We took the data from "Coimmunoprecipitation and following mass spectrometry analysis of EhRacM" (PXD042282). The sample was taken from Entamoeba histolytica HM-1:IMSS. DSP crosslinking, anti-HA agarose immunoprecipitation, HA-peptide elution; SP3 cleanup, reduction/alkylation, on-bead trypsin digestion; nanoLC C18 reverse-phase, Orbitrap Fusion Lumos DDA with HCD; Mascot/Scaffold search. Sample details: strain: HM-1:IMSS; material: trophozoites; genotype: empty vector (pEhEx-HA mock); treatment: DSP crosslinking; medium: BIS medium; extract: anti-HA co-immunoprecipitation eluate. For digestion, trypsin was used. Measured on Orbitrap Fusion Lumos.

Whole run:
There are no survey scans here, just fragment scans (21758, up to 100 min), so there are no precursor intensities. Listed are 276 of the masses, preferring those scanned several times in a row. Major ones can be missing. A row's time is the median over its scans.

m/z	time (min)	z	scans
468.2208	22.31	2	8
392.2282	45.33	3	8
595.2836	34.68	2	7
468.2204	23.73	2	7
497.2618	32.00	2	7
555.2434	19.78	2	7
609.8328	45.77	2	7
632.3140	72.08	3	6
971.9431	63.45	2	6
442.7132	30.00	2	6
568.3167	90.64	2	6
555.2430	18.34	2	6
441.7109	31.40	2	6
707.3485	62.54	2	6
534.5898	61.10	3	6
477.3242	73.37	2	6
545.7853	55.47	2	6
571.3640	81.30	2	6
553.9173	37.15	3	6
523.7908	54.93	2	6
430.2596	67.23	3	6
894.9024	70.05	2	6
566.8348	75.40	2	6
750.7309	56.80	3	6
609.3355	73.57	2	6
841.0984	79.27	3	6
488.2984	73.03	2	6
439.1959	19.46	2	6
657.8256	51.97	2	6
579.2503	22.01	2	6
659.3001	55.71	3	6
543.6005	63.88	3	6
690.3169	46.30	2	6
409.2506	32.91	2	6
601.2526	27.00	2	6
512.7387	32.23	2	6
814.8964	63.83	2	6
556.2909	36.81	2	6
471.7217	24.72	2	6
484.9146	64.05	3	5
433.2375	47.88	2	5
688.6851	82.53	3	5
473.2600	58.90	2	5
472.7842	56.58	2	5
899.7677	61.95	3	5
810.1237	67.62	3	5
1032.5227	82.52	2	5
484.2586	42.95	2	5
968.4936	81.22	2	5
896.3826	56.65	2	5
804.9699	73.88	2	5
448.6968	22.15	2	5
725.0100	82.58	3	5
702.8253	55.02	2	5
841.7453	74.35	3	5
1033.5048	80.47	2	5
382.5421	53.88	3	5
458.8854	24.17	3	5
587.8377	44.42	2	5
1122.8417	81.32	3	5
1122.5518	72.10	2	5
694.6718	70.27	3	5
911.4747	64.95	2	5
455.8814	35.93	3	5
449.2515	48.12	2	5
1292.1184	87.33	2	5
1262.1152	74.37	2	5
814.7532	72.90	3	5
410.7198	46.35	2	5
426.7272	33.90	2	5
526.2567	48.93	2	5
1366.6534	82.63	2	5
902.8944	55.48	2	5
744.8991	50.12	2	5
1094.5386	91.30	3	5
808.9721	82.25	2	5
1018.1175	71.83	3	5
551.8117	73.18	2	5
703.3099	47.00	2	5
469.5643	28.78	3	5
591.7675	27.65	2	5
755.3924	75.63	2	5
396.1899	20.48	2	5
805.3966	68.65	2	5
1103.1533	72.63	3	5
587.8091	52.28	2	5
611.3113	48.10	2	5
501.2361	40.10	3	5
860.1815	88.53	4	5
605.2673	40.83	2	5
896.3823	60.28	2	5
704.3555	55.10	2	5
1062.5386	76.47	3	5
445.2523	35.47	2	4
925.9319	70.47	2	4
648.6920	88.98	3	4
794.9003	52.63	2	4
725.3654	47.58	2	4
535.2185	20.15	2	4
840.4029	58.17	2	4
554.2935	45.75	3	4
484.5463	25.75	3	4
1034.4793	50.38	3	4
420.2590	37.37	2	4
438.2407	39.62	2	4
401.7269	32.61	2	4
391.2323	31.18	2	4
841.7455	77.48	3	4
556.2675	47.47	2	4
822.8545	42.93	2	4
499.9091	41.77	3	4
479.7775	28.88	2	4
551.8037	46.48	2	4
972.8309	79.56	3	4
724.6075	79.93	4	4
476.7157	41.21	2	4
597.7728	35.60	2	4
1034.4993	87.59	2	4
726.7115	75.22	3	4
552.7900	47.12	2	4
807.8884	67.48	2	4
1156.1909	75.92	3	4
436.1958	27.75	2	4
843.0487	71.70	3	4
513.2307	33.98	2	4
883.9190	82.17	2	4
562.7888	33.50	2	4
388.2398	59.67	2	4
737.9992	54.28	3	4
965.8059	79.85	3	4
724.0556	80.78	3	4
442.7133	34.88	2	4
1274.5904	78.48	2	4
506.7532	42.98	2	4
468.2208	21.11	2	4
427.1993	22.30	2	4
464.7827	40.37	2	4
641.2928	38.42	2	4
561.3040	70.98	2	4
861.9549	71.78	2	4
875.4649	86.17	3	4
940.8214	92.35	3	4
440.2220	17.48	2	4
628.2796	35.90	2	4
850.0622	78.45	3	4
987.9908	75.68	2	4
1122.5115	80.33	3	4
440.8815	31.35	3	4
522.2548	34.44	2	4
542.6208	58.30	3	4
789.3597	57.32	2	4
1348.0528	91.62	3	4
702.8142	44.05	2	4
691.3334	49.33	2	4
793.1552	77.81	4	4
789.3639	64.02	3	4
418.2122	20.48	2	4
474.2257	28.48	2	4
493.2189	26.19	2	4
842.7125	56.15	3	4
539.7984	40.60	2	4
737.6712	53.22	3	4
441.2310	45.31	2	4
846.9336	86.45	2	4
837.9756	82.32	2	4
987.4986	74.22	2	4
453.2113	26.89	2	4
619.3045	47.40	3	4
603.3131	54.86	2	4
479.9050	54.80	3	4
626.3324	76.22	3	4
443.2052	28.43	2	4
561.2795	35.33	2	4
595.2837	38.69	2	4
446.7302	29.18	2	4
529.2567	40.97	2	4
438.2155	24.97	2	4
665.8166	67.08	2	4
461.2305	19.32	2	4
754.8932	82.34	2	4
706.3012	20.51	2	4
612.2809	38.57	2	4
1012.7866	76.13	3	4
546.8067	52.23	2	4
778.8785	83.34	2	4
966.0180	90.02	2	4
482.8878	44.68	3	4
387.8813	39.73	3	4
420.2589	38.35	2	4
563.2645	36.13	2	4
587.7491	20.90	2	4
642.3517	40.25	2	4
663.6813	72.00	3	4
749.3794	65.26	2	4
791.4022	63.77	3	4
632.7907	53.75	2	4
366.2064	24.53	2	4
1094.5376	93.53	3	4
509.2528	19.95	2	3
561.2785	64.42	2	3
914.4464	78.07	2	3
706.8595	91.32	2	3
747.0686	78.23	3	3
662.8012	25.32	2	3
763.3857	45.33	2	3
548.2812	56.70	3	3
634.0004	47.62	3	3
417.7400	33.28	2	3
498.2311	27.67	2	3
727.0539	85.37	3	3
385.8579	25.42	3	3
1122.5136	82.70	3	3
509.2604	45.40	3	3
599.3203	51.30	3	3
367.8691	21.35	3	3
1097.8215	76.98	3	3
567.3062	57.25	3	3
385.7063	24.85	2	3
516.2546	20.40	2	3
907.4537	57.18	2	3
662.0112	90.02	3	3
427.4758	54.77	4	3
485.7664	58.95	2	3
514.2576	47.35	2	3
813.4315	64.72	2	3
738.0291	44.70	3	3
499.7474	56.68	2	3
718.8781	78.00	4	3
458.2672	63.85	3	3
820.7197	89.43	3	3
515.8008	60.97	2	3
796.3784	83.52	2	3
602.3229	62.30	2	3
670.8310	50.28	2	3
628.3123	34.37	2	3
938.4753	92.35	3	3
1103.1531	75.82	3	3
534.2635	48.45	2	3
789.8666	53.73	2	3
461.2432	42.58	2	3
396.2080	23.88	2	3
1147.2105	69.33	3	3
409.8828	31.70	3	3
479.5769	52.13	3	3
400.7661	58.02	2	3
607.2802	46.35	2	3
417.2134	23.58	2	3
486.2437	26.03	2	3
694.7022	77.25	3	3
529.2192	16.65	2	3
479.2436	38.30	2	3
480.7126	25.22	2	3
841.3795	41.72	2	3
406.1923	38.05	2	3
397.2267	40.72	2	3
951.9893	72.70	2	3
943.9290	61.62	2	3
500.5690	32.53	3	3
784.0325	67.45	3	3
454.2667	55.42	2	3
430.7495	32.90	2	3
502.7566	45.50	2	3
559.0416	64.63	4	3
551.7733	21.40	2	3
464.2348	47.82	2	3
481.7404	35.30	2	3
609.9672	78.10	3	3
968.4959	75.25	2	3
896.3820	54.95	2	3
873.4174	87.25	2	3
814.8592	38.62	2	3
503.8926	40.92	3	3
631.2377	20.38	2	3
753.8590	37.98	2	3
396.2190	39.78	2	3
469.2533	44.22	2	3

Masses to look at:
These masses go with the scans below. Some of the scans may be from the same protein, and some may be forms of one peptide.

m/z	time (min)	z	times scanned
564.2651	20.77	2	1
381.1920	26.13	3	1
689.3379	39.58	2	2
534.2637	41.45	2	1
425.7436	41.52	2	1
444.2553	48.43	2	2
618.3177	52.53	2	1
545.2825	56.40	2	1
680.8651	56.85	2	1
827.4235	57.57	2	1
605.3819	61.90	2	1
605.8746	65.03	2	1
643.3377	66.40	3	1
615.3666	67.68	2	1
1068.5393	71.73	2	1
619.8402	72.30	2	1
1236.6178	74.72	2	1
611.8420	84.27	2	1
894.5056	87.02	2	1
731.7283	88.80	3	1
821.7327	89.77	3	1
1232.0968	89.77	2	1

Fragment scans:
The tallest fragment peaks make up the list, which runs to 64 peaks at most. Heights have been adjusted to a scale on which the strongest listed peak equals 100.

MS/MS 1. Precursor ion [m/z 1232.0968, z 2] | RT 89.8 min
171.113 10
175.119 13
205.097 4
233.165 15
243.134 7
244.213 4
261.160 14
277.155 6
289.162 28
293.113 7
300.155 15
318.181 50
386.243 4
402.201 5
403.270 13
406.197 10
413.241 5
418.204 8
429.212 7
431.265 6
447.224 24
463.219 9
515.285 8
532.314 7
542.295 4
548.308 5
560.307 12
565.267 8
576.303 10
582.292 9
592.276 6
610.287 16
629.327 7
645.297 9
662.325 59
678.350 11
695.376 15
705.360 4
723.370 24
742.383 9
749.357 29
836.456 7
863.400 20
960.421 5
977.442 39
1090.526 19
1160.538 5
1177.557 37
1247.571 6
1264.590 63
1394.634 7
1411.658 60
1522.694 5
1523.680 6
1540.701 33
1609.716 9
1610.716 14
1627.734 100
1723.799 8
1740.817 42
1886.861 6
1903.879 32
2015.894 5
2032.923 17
Matched peaks:
175.119 y1
289.162 y2
418.204 y3
565.267 y4
662.325 y5
749.357 y6
863.400 y7
977.442 y8
1090.526 y9
1177.557 y10
1264.590 y11
1411.658 y12
1540.701 y13
1627.734 y14
1740.817 y15
1903.879 y16
2032.923 y17
261.160 b2
318.181 b3
431.265 b4
560.307 b5
723.370 b6
836.456 b7
645.297 y5-17
960.421 y8-17
1160.538 y10-17
1247.571 y11-17
1394.634 y12-17
1522.694 y13-18
1523.680 y13-17
1609.716 y14-18
1610.716 y14-17
1723.799 y15-17
1886.861 y16-17
2015.894 y17-17
542.295 b5-18
705.360 b6-18
233.165 a2
403.270 a4
532.314 a5
695.376 a6
171.113 internal GL
205.097 internal FG
243.134 internal LE
277.155 internal YL
293.113 internal EY
300.155 internal GLE
402.201 internal SSLN
406.197 internal LEY
447.224 internal FGLE
463.219 internal GLEY
Leading candidate: IFGLEYLSEFSSLNNSPFENR
Confidence: 99%

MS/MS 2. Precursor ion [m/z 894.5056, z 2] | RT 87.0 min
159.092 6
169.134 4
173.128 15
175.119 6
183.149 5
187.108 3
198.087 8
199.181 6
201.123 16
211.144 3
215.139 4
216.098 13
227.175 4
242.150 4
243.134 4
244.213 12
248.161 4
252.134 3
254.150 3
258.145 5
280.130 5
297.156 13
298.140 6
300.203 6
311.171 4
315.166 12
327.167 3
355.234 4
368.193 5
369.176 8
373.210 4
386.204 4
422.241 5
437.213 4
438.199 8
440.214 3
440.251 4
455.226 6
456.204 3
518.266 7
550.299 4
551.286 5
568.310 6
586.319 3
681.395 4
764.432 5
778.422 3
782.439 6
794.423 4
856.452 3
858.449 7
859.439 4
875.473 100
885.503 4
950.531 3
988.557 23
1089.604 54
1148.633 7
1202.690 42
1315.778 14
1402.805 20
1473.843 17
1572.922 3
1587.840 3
Matched peaks:
175.119 y1
518.266 y4
778.422 y6
875.473 y7
988.557 y8
1089.604 y9
1202.690 y10
1315.778 y11
1402.805 y12
1473.843 y13
1572.922 y14
216.098 b2
315.166 b3
386.204 b4
586.319 b6
858.449 y7-17
198.087 b2-18
297.156 b3-18
298.140 b3-17
368.193 b4-18
369.176 b4-17
455.226 b5-18
456.204 b5-17
568.310 b6-18
681.395 b7-18
782.439 b8-18
885.503 precursor-18^2
173.128 internal SL-28
183.149 internal IP-28
187.108 internal SV
201.123 internal SL
211.144 internal IP
215.139 internal LT
258.145 internal SVA
Leading candidate: QSVASLLTIPFITQNR
Confidence: 99%
Likely also present: LLQPIEQQFISITDSFEPINDPKQDGVYITK/4 at m/z 894.97, with b2 227.175, y2 248.161, b3 355.234, b8 950.531, y10 1148.633, y14 1587.840

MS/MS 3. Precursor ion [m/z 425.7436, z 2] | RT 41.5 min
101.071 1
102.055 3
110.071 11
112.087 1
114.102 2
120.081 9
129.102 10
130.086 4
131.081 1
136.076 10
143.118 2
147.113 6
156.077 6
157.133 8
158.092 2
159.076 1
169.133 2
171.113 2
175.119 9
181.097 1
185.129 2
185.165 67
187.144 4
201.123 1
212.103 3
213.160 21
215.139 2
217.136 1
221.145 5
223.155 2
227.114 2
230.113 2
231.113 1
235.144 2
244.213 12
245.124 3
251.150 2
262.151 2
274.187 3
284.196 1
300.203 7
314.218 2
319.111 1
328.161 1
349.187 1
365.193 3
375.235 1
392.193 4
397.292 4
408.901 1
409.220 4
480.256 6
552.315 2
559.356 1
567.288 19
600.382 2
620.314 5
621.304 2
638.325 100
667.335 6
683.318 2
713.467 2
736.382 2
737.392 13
Matched peaks:
175.119 y1
262.151 y2
409.220 y3
480.256 y4
567.288 y5
638.325 y6
737.392 y7
213.160 b2
284.196 b3
158.092 y1-17
245.124 y2-17
392.193 y3-17
620.314 y6-18
621.304 y6-17
185.165 a2
131.081 internal AS-28
143.118 internal VA-28
159.076 internal AS
171.113 internal VA
212.103 internal ASA-18
230.113 internal ASA
112.087 immonium R-17
120.081 immonium F
Leading candidate: LVASAFSR
Confidence: 99%

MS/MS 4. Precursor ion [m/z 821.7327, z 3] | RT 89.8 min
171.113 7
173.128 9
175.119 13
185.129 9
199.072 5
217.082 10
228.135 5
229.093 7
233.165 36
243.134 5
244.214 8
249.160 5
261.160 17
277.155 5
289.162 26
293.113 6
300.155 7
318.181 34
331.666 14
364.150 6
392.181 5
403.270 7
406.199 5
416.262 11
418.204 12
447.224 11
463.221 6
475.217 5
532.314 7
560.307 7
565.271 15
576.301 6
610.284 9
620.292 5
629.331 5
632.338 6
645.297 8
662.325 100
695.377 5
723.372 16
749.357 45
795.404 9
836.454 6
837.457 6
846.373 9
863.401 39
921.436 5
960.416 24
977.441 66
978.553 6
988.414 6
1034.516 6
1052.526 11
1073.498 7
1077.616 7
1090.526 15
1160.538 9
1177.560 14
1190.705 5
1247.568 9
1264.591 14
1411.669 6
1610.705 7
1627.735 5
Same neutral mass as scan 1, in a different charge state and at about the same time. Shared peaks include that scan's y6, y7, y8, y9, y10, y11, y12 and y14.
Matched peaks:
175.119 y1
289.162 y2
418.204 y3
565.271 y4
662.325 y5
331.666 y5^2
749.357 y6
863.401 y7
977.441 y8
1090.526 y9
1177.560 y10
1264.591 y11
1411.669 y12
1627.735 y14
1073.498 y18^2
261.160 b2
318.181 b3
560.307 b5
723.372 b6
836.454 b7
1052.526 b9
645.297 y5-17
846.373 y7-17
960.416 y8-17
1160.538 y10-17
1247.568 y11-17
1610.705 y14-17
1034.516 b9-18
233.165 a2
532.314 a5
695.377 a6
171.113 internal GL
199.072 internal SE-18
217.082 internal SE
228.135 internal LN
229.093 internal NN
243.134 internal LE
249.160 internal YL-28
277.155 internal YL
293.113 internal EY
300.155 internal GLE
364.150 internal SEF
406.199 internal LEY
447.224 internal FGLE
463.221 internal GLEY
Leading candidate: IFGLEYLSEFSSLNNSPFENR
Confidence: 99%

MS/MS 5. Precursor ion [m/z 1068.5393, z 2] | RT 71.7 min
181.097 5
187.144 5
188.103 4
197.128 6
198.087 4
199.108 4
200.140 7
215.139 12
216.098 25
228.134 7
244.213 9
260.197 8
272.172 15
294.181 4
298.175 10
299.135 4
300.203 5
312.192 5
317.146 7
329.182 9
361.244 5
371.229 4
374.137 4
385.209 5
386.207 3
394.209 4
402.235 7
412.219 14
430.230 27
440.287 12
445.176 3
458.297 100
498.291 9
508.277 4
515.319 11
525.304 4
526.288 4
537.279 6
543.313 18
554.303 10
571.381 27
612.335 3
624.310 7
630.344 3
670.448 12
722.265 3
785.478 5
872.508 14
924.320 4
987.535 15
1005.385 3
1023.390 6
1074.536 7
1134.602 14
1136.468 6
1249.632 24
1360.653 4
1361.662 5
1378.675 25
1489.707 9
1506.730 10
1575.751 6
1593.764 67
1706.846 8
Matched peaks:
260.197 y2
361.244 y3
458.297 y4
571.381 y5
670.448 y6
785.478 y7
872.508 y8
987.535 y9
1134.602 y10
1249.632 y11
1378.675 y12
1506.730 y13
1593.764 y14
1706.846 y15
215.139 b2
430.230 b4
543.313 b5
630.344 b6
440.287 y4-18
1360.653 y12-18
1489.707 y13-17
1575.751 y14-18
197.128 b2-18
298.175 b3-18
412.219 b4-18
525.304 b5-18
526.288 b5-17
612.335 b6-18
187.144 a2
402.235 a4
515.319 a5
181.097 internal PT-18
188.103 internal TN-28
198.087 internal TN-18
199.108 internal PT
200.140 internal NI-28
216.098 internal TN
228.134 internal NI
294.181 internal LPT-18
299.135 internal TTN-18
312.192 internal LPT
317.146 internal TTN
329.182 internal TNI
1361.662 y12-18 M+1
Leading candidate: LTTNISQEDFDSDVLPTIK
Confidence: 99%

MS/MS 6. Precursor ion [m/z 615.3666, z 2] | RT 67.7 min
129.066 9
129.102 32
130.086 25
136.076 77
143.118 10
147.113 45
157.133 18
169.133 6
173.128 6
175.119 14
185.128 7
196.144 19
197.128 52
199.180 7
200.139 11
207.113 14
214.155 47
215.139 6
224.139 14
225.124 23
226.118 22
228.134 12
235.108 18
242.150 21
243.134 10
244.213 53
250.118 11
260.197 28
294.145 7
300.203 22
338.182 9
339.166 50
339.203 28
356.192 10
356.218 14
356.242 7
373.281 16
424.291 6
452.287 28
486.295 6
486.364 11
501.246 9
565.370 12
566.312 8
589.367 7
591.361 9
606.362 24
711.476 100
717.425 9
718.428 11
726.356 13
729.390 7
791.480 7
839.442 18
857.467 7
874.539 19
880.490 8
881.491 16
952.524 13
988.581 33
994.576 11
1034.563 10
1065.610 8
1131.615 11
Matched peaks:
147.113 y1
260.197 y2
373.281 y3
486.364 y4
711.476 y6
356.242 y6^2
874.539 y7
988.581 y8
242.150 b2
356.192 b3
129.102 y1-18
130.086 y1-17
224.139 b2-18
225.124 b2-17
338.182 b3-18
339.166 b3-17
501.246 b4-18
726.356 b6-18
839.442 b7-18
952.524 b8-18
1065.610 b9-18
214.155 a2
606.362 precursor-18^2
200.139 internal LN-28
226.118 internal PQ
228.134 internal LN
339.203 internal PQL
452.287 internal PQLL
565.370 internal PQLLI
136.076 immonium Y
Leading candidate: QLNYPQLLIK
Confidence: 99%

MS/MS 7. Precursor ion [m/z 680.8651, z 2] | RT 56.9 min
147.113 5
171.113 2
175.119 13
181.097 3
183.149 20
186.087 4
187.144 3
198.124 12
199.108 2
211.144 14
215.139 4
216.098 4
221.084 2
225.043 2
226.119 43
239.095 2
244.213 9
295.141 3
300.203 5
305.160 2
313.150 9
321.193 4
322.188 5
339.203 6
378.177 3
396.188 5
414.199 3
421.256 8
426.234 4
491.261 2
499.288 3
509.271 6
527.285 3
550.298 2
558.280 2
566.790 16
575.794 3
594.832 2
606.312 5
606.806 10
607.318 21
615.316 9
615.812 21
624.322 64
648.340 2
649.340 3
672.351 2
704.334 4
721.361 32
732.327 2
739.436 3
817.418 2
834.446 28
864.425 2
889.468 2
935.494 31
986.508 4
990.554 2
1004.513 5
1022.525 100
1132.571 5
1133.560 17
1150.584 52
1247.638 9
Matched peaks:
175.119 y1
322.188 y2
421.256 y3
550.298 y4
607.318 y5
721.361 y6
834.446 y7
935.494 y8
1022.525 y9
1150.584 y10
575.794 y10^2
1247.638 y11
624.322 y11^2
211.144 b2
339.203 b3
426.234 b4
527.285 b5
305.160 y2-17
704.334 y6-17
817.418 y7-17
1004.513 y9-18
1132.571 y10-18
1133.560 y10-17
566.790 y10-18^2
615.316 y11-18^2
615.812 y11-17^2
321.193 b3-18
509.271 b5-18
183.149 a2
499.288 a5
672.351 precursor-17^2
187.144 internal TL-28
198.124 internal PQ-28
215.139 internal TL
216.098 internal QS
226.119 internal PQ
295.141 internal PQS-18
313.150 internal PQS
414.199 internal PQST
Leading candidate: LPQSTLNGEVFR
Confidence: 99%

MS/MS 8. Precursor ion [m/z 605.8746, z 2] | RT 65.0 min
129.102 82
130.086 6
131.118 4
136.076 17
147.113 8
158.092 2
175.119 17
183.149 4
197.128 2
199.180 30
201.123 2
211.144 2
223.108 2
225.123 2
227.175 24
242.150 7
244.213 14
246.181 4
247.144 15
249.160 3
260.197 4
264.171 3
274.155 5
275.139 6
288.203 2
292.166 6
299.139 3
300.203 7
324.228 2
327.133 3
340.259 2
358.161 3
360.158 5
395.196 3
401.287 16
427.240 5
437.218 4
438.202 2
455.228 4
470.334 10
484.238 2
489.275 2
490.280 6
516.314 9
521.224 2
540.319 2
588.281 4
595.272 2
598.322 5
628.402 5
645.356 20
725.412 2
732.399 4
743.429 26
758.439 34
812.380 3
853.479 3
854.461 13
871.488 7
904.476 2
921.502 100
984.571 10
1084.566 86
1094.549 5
Matched peaks:
147.113 y1
260.197 y2
470.334 y4
628.402 y6
743.429 y7
871.488 y8
984.571 y9
227.175 b2
340.259 b3
129.102 y1-18
130.086 y1-17
725.412 y7-18
853.479 y8-18
854.461 y8-17
427.240 y8-18^2
199.180 a2
324.228 internal PII
Leading candidate: LLLQN[Deamidated]GTPIIK
Confidence: 99%

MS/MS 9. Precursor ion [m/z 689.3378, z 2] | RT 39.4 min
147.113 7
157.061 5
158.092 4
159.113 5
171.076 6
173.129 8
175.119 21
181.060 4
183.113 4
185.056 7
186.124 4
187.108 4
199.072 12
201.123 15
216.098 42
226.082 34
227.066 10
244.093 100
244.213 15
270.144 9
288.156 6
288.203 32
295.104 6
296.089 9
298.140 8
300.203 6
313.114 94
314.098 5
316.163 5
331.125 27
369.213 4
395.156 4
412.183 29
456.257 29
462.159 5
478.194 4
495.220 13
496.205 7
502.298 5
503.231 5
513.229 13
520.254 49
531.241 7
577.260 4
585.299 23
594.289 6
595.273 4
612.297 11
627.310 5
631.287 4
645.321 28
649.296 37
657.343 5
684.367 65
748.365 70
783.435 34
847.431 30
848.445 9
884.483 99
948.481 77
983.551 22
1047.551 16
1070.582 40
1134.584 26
Matched peaks:
175.119 y1
520.254 y4
649.296 y5
748.365 y6
847.431 y7
948.481 y8
1047.551 y9
1134.584 y10
244.093 b2
331.125 b3
531.241 b5
158.092 y1-17
456.257 y4-64
503.231 y4-17
585.299 y5-64
631.287 y5-18
684.367 y6-64
783.435 y7-64
884.483 y8-64
983.551 y9-64
1070.582 y10-64
226.082 b2-18
227.066 b2-17
313.114 b3-18
314.098 b3-17
412.183 b4-18
513.229 b5-18
612.297 b6-18
216.098 a2
159.113 internal SV-28
173.129 internal VT-28
183.113 internal VT-18
187.108 internal SV
201.123 internal VT
270.144 internal SVT-18
288.156 internal SVT
Leading candidate: NESVTVVEPTM[Oxidation]R
Confidence: 99%

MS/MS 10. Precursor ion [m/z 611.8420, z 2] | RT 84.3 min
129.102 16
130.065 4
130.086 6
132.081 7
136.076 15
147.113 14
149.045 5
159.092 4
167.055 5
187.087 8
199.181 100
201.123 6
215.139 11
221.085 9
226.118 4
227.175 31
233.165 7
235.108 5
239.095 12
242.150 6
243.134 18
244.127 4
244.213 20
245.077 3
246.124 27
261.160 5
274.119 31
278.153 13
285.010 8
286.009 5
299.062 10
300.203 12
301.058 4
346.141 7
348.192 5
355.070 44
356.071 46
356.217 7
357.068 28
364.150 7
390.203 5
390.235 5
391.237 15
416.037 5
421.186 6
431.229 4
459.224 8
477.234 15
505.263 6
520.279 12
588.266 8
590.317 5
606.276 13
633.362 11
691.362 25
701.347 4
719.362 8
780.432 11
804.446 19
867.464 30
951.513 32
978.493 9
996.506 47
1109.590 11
Matched peaks:
147.113 y1
278.153 y2
391.237 y3
520.279 y4
633.362 y5
780.432 y6
867.464 y7
996.506 y8
1109.590 y9
227.175 b2
356.217 b3
590.317 b5
129.102 y1-18
130.086 y1-17
978.493 y8-18
199.181 a2
346.141 internal ESF-18
348.192 internal SFL
364.150 internal ESF
390.203 internal FLE
477.234 internal LESF
Leading candidate: LLESFLEIMK
Confidence: 99%

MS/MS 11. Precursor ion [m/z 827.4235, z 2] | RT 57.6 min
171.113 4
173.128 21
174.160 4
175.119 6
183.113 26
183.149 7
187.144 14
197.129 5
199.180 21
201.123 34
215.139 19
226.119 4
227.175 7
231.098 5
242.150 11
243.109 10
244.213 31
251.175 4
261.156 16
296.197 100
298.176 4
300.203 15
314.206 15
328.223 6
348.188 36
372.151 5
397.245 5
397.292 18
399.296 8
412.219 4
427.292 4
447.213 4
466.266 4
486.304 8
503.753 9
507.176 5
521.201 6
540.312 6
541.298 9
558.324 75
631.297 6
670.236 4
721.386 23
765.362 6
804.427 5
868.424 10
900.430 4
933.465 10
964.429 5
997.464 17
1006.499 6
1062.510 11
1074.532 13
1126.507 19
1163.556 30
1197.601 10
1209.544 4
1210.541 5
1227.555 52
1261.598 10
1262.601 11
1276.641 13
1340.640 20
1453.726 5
Matched peaks:
261.156 y2
348.188 y3
558.324 y5
721.386 y6
868.424 y7
997.464 y8
1126.507 y9
1227.555 y10
1340.640 y11
1453.726 y12
201.123 b2
314.206 b3
427.292 b4
933.465 b8
540.312 y5-18
541.298 y5-17
804.427 y7-64
1062.510 y9-64
1163.556 y10-64
1209.544 y10-18
1276.641 y11-64
183.113 b2-18
296.197 b3-18
173.128 a2
399.296 a4
187.144 internal TI-28
197.129 internal TI-18
199.180 internal II-28
215.139 internal TI
227.175 internal II
231.098 internal TE
298.176 internal PIS
328.223 internal TII
412.219 internal PISN
507.176 internal TEEM[Oxidation]
1210.541 y10-18 M+1
Leading candidate: VTIITEEM[Oxidation]YPISNK
Confidence: 99%

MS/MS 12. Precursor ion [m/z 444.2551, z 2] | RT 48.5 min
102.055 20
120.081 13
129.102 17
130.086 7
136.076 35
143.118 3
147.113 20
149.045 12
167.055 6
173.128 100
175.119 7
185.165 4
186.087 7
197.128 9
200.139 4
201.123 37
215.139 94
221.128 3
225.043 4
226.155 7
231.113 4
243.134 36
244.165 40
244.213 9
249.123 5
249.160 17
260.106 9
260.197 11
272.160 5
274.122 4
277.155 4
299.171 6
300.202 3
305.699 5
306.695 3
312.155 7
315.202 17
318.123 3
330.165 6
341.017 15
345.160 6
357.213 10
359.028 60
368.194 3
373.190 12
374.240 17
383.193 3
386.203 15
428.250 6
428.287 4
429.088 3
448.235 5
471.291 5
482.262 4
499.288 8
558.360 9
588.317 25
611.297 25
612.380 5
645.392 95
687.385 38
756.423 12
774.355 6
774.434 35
Matched peaks:
147.113 y1
244.165 y2
315.202 y3
428.287 y4
588.317 y5
687.385 y6
201.123 b2
129.102 y1-18
130.086 y1-17
226.155 y2-18
173.128 a2
345.160 internal C[Carbamidomethyl]LA
373.190 internal LVC[Carbamidomethyl]
Leading candidate: SLVC[Carbamidomethyl]LAPK
Confidence: 99%

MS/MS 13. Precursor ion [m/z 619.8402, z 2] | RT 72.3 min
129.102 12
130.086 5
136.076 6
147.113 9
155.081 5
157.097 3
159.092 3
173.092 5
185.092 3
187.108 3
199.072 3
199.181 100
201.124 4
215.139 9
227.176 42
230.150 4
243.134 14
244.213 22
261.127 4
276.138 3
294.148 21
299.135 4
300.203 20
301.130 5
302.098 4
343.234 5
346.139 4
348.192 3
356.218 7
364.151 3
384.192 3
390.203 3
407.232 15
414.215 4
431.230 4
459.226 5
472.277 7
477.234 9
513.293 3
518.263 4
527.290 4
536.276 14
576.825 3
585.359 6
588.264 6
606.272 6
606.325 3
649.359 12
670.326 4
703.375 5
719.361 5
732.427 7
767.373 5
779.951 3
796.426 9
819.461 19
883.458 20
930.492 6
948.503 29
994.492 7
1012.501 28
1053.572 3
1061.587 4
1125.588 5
Compared with scan 10, this peptide measures about 16.00 Da heavier. The peaks in common include that scan's b2, b3 and y1. Shifted by that mass: scan 10's y2 to 294.148, y3 to 407.232, y4 to 536.276, y5 to 649.359, y6 to 796.426.
Matched peaks:
147.113 y1
294.148 y2
407.232 y3
536.276 y4
649.359 y5
796.426 y6
883.458 y7
1012.501 y8
1125.588 y9
227.176 b2
356.218 b3
129.102 y1-18
130.086 y1-17
230.150 y2-64
276.138 y2-18
343.234 y3-64
390.203 y3-17
472.277 y4-64
518.263 y4-18
585.359 y5-64
732.427 y6-64
819.461 y7-64
948.503 y8-64
994.492 y8-18
1061.587 y9-64
199.181 a2
215.139 internal LE-28
243.134 internal LE
261.127 internal IM[Oxidation]
346.139 internal ESF-18
348.192 internal SFL
364.151 internal ESF
477.234 internal LESF
Leading candidate: LLESFLEIM[Oxidation]K
Confidence: 99%

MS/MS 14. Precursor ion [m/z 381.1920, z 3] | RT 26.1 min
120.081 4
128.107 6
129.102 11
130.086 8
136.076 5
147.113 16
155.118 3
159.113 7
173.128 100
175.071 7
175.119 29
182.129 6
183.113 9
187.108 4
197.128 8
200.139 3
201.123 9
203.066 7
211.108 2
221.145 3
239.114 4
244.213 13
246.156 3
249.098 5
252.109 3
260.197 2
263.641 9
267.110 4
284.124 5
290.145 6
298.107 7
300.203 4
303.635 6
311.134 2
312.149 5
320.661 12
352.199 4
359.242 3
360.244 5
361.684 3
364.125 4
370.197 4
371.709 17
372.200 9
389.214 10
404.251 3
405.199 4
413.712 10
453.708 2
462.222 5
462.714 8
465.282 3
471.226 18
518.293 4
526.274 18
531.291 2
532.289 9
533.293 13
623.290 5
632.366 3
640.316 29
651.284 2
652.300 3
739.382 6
Matched peaks:
175.119 y1
290.145 y2
389.214 y3
526.274 y4
263.641 y4^2
640.316 y5
320.661 y5^2
739.382 y6
370.197 y6^2
413.712 y7^2
471.226 y8^2
201.123 b2
623.290 y5-17
312.149 y5-17^2
361.684 y6-17^2
405.199 y7-17^2
462.222 y8-18^2
462.714 y8-17^2
183.113 b2-18
173.128 a2
159.113 internal SV-28
175.071 internal DS-28
187.108 internal SV
203.066 internal DS
252.109 internal NH
Leading candidate: SIDSVNHVDR
Confidence: 99%

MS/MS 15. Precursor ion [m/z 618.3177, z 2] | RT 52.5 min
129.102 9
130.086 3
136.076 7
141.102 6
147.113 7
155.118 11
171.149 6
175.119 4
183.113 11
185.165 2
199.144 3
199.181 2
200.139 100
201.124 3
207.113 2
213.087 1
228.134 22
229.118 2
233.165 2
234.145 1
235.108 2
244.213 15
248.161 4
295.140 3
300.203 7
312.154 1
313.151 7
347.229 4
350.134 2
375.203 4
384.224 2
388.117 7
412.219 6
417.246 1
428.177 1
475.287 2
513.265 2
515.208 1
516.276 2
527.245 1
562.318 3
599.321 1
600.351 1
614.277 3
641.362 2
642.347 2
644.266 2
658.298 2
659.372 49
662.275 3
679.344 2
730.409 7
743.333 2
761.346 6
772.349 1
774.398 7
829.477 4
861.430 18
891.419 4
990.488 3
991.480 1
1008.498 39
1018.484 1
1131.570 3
Matched peaks:
147.113 y1
248.161 y2
347.229 y3
475.287 y4
562.318 y5
659.372 y6
774.398 y7
861.430 y8
1008.498 y9
228.134 b2
375.203 b3
761.346 b7
129.102 y1-18
130.086 y1-17
641.362 y6-18
642.347 y6-17
990.488 y9-18
991.480 y9-17
743.333 b7-18
200.139 a2
183.113 internal VT-18
201.124 internal VT
207.113 internal FS-28
213.087 internal DP
235.108 internal FS
295.140 internal PSQ-18
313.151 internal PSQ
350.134 internal FSD
412.219 internal PSQV
428.177 internal DPSQ
513.265 internal PSQVT
Leading candidate: NIFSDPSQVTK
Confidence: 99%

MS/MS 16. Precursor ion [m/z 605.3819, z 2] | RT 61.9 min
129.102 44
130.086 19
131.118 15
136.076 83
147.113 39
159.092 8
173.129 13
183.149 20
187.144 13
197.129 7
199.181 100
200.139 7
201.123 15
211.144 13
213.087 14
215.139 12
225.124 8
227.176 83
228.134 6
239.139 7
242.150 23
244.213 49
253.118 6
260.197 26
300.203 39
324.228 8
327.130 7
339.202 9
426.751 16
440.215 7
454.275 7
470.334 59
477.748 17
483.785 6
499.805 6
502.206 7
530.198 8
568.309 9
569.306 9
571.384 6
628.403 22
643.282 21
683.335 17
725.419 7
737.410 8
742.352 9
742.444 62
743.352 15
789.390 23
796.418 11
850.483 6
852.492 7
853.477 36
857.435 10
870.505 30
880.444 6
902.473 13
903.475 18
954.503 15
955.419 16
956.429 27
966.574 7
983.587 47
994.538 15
Relative to scan 8, this peptide measures about 0.99 Da lighter. Recurring here: scan 8's b2, y1, y2, y4 and y6. Shifted by that mass: that scan's y7 to 742.444, y8 to 870.505, y9 to 983.587.
Matched peaks:
147.113 y1
260.197 y2
470.334 y4
571.384 y5
628.403 y6
742.444 y7
870.505 y8
983.587 y9
227.176 b2
129.102 y1-18
130.086 y1-17
725.419 y7-17
852.492 y8-18
853.477 y8-17
426.751 y8-18^2
483.785 y9-17^2
199.181 a2
183.149 internal PI-28
211.144 internal PI
242.150 internal LQ
324.228 internal PII
Leading candidate: LLLQNGTPIIK
Confidence: 99%

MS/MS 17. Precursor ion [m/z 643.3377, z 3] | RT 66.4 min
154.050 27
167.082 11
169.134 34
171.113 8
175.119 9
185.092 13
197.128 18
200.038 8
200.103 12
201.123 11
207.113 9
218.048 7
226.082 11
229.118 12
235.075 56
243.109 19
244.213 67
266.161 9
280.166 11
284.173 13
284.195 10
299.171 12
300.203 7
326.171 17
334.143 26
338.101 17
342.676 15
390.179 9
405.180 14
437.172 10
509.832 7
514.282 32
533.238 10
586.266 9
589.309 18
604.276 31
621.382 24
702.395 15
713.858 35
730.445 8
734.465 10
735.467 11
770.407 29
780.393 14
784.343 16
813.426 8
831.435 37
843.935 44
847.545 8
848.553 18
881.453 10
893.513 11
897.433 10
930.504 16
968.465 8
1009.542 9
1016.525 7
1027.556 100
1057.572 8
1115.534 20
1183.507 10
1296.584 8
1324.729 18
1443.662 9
Matched peaks:
284.173 y2
589.309 y5
702.395 y6
831.435 y7
930.504 y8
1027.556 y9
514.282 y9^2
1324.729 y12
235.075 b2
334.143 b3
405.180 b4
533.238 b5
604.276 b6
266.161 y2-18
813.426 y7-18
1009.542 y9-18
586.266 b6-18
299.171 internal VAQ
326.171 internal PVE
Leading candidate: SM[Oxidation]VAQAPSIPVELSAFHK
Confidence: 99%
Likely also present: QELPPHIFALSEETYR/3 at m/z 644.00, with y1 175.119, y6 784.343, y7 897.433, y8 968.465, y9 1115.534

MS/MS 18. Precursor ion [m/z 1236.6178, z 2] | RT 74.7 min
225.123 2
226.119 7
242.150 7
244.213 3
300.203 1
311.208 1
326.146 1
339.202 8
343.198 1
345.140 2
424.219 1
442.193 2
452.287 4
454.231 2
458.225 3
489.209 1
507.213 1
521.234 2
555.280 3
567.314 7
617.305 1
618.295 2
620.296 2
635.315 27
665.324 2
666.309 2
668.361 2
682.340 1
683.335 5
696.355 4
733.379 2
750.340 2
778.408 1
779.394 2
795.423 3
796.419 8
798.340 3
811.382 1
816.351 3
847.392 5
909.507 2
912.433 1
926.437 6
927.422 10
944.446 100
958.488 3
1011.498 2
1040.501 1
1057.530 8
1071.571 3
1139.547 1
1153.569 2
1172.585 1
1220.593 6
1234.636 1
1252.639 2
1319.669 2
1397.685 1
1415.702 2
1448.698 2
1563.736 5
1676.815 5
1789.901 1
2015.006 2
Matched peaks:
424.219 y3
635.315 y5
750.340 y6
847.392 y7
944.446 y8
1057.530 y9
1220.593 y10
1319.669 y11
1448.698 y12
1563.736 y13
1676.815 y14
1789.901 y15
2015.006 y17
242.150 b2
343.198 b3
458.225 b4
555.280 b5
683.335 b6
796.419 b7
909.507 b8
1153.569 b10
1252.639 b11
1415.702 b12
521.234 y4-17
618.295 y5-17
926.437 y8-18
927.422 y8-17
1040.501 y9-17
225.123 b2-17
665.324 b6-18
666.309 b6-17
778.408 b7-18
779.394 b7-17
1234.636 b11-18
1397.685 b12-18
226.119 internal PQ
326.146 internal PNN
339.202 internal PQI
345.140 internal QTD
442.193 internal QTDP
452.287 internal PQIL
454.231 internal DPQI
489.209 internal PNNY
567.314 internal PQILD
696.355 internal PQILDE
Leading candidate: IQTDPQILDEVYLPPDPNNYK
Confidence: 99%

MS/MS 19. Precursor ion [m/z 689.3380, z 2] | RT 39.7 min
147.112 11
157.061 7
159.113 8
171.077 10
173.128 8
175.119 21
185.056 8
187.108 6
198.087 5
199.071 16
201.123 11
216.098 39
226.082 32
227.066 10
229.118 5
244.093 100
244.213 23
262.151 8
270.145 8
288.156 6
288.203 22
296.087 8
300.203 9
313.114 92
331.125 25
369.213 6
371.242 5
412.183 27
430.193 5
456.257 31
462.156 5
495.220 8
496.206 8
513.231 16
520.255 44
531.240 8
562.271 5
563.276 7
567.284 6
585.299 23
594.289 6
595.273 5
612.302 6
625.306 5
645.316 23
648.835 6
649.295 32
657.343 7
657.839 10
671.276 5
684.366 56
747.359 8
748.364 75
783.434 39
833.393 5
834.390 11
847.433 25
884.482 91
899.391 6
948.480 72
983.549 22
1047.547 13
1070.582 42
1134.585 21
Same precursor as scan 9 and at about the same time. Recurring here: scan 9's y1, y4, y5, y6, y7, y8, y9 and y10.
Matched peaks:
175.119 y1
520.255 y4
649.295 y5
748.364 y6
847.433 y7
948.480 y8
1047.547 y9
1134.585 y10
244.093 b2
331.125 b3
430.193 b4
531.240 b5
456.257 y4-64
585.299 y5-64
684.366 y6-64
783.434 y7-64
884.482 y8-64
983.549 y9-64
1070.582 y10-64
226.082 b2-18
227.066 b2-17
313.114 b3-18
412.183 b4-18
513.231 b5-18
612.302 b6-18
216.098 a2
657.343 precursor-64^2
159.113 internal SV-28
173.128 internal VT-28
187.108 internal SV
201.123 internal VT
229.118 internal VE
270.145 internal SVT-18
288.156 internal SVT
657.839 precursor-64^2 M+1
Leading candidate: NESVTVVEPTM[Oxidation]R
Confidence: 99%

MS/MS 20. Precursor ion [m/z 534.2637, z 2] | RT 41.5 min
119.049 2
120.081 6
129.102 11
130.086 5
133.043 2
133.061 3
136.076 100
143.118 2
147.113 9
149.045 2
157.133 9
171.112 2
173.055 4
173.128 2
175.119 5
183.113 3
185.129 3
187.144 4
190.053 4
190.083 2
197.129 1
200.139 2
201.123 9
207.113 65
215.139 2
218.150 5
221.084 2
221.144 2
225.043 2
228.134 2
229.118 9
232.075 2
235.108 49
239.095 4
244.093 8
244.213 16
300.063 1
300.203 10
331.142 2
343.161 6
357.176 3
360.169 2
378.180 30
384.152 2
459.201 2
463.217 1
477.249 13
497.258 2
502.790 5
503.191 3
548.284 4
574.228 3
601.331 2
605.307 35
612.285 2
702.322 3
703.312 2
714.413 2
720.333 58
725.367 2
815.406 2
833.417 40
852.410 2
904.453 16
Matched peaks:
147.113 y1
218.150 y2
378.180 y3
477.249 y4
548.284 y5
605.307 y6
720.333 y7
833.417 y8
904.453 y9
235.108 b2
463.217 b4
129.102 y1-18
130.086 y1-17
200.139 y2-18
201.123 y2-17
360.169 y3-18
702.322 y7-18
703.312 y7-17
815.406 y8-18
207.113 a2
143.118 internal AV-28
157.133 internal AI-28
171.112 internal AV
173.055 internal DG
185.129 internal AI
228.134 internal GAV
229.118 internal ID
232.075 internal C[Carbamidomethyl]A
244.093 internal DGA
331.142 internal AVC[Carbamidomethyl]
343.161 internal DGAV
357.176 internal AIDG
133.043 immonium C(cam)
136.076 immonium Y
Leading candidate: YAIDGAVC[Carbamidomethyl]AK
Confidence: 99%

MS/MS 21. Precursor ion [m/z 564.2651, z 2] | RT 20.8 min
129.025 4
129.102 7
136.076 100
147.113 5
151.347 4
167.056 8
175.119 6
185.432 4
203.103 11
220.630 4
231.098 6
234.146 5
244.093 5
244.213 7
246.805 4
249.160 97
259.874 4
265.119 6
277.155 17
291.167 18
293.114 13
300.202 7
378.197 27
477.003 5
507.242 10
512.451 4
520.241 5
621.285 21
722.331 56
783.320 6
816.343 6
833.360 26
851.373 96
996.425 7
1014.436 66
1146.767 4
Matched peaks:
147.113 y1
234.146 y2
291.167 y3
378.197 y4
722.331 y7
851.373 y8
1014.436 y9
277.155 b2
507.242 b4
621.285 b5
129.102 y1-18
833.360 y8-18
996.425 y9-18
249.160 a2
203.103 internal ET-28
231.098 internal ET
244.093 internal NE
265.119 internal YE-28
293.114 internal YE
136.076 immonium Y
Leading candidate: IYETNESGSK
Confidence: 99%

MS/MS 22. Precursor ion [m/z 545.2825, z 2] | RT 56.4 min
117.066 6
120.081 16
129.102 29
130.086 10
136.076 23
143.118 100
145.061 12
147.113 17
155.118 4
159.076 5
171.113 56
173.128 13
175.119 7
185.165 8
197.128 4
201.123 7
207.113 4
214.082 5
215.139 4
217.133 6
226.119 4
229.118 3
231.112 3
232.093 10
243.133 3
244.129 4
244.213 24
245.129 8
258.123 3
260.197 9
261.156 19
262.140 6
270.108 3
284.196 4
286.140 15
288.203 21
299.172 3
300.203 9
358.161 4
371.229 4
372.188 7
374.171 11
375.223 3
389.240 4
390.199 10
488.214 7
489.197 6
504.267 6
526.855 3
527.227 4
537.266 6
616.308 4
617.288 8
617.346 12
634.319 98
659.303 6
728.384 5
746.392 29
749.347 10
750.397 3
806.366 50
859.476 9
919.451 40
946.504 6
Matched peaks:
147.113 y1
261.156 y2
390.199 y3
537.266 y4
634.319 y5
749.347 y6
806.366 y7
919.451 y8
171.113 b2
284.196 b3
129.102 y1-18
130.086 y1-17
244.129 y2-17
372.188 y3-18
616.308 y5-18
617.288 y5-17
143.118 a2
217.133 internal PF-28
245.129 internal PF
270.108 internal GDP
286.140 internal IGD
374.171 internal PFE
488.214 internal PFEN
489.197 internal DPFE
120.081 immonium F
Leading candidate: AVIGDPFENK
Confidence: 99%
Likely also present: SGSLELDELK/2 at m/z 545.79, with b2 145.061, b3 232.093, y2 260.197, y3 389.240, y4 504.267, y5 617.346, y6 746.392, y7 859.476, y8 946.504

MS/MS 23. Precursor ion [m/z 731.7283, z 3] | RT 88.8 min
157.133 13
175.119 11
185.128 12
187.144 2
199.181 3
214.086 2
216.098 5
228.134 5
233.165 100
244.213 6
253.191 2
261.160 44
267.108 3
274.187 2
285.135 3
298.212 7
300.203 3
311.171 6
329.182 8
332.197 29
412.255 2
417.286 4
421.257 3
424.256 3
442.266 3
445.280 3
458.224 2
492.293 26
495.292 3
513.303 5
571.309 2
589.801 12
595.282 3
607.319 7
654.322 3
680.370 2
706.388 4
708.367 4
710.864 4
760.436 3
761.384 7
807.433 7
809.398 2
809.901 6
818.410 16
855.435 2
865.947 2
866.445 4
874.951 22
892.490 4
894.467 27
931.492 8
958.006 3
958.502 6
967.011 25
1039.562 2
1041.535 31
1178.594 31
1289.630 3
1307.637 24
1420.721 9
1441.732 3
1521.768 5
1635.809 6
Matched peaks:
175.119 y1
274.187 y2
421.257 y3
492.293 y4
607.319 y5
706.388 y6
807.433 y7
894.467 y8
1041.535 y9
1178.594 y10
589.801 y10^2
1307.637 y11
654.322 y11^2
1420.721 y12
710.864 y12^2
1521.768 y13
761.384 y13^2
1635.809 y14
818.410 y14^2
874.951 y15^2
931.492 y16^2
967.011 y17^2
261.160 b2
332.197 b3
445.280 b4
1289.630 y11-18
809.398 y14-18^2
809.901 y14-17^2
865.947 y15-18^2
866.445 y15-17^2
958.006 y17-18^2
958.502 y17-17^2
233.165 a2
417.286 a4
157.133 internal IA-28
185.128 internal IA
216.098 internal NT
228.134 internal IN
267.108 internal EH
285.135 internal HF
298.212 internal IAI
311.171 internal INT-18
329.182 internal INT
412.255 internal AIIN
442.266 internal IINT
458.224 internal NTLE
Leading candidate: FIAIINTLEHFSTVDAFVR
Confidence: 99%

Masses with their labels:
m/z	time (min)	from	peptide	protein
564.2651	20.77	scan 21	IYETNESGSK	HEAT repeat domain containing protein (C4LWN6)
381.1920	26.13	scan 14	SIDSVNHVDR	HEAT repeat domain containing protein (C4LWN6)
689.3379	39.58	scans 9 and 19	NESVTVVEPTM[Oxidation]R	HEAT repeat domain containing protein (C4LWN6)
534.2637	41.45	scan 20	YAIDGAVC[Carbamidomethyl]AK	HEAT repeat domain containing protein (C4LWN6)
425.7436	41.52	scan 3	LVASAFSR	HEAT repeat domain containing protein (C4LWN6)
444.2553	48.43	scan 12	SLVC[Carbamidomethyl]LAPK	HEAT repeat domain containing protein (C4LWN6)
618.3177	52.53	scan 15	NIFSDPSQVTK	HEAT repeat domain containing protein (C4LWN6)
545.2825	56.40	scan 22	AVIGDPFENK	HEAT repeat domain containing protein (C4LWN6)
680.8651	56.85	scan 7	LPQSTLNGEVFR	HEAT repeat domain containing protein (C4LWN6)
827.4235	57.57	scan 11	VTIITEEM[Oxidation]YPISNK	HEAT repeat domain containing protein (C4LWN6)
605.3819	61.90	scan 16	LLLQNGTPIIK	HEAT repeat domain containing protein (C4LWN6)
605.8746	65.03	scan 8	LLLQN[Deamidated]GTPIIK	HEAT repeat domain containing protein (C4LWN6)
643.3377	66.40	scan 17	SM[Oxidation]VAQAPSIPVELSAFHK	HEAT repeat domain containing protein (C4LWN6)
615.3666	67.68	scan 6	QLNYPQLLIK	HEAT repeat domain containing protein (C4LWN6)
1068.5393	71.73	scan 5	LTTNISQEDFDSDVLPTIK	HEAT repeat domain containing protein (C4LWN6)
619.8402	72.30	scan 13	LLESFLEIM[Oxidation]K	HEAT repeat domain containing protein (C4LWN6)
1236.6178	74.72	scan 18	IQTDPQILDEVYLPPDPNNYK	HEAT repeat domain containing protein (C4LWN6)
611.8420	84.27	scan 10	LLESFLEIMK	HEAT repeat domain containing protein (C4LWN6)
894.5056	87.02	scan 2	QSVASLLTIPFITQNR	HEAT repeat domain containing protein (C4LWN6)
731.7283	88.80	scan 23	FIAIINTLEHFSTVDAFVR	HEAT repeat domain containing protein (C4LWN6)
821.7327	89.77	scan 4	IFGLEYLSEFSSLNNSPFENR	HEAT repeat domain containing protein (C4LWN6)
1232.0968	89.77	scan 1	IFGLEYLSEFSSLNNSPFENR	HEAT repeat domain containing protein (C4LWN6)

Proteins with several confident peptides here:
- Scans 1, 2, 3, 4, 5, 6, 7, 8, 9, 10, 11, 12, 13, 14, 15, 16, 17, 18, 19, 20, 21, 22 and 23: 19 peptides of HEAT repeat domain containing protein (EHI_069480, C4LWN6). These scans cover residues 6-26, 68-77, 90-113, 163-204, 231-293, 316-325, 329-370, 416-435, 471-478 and 500-509 of its 707 residues.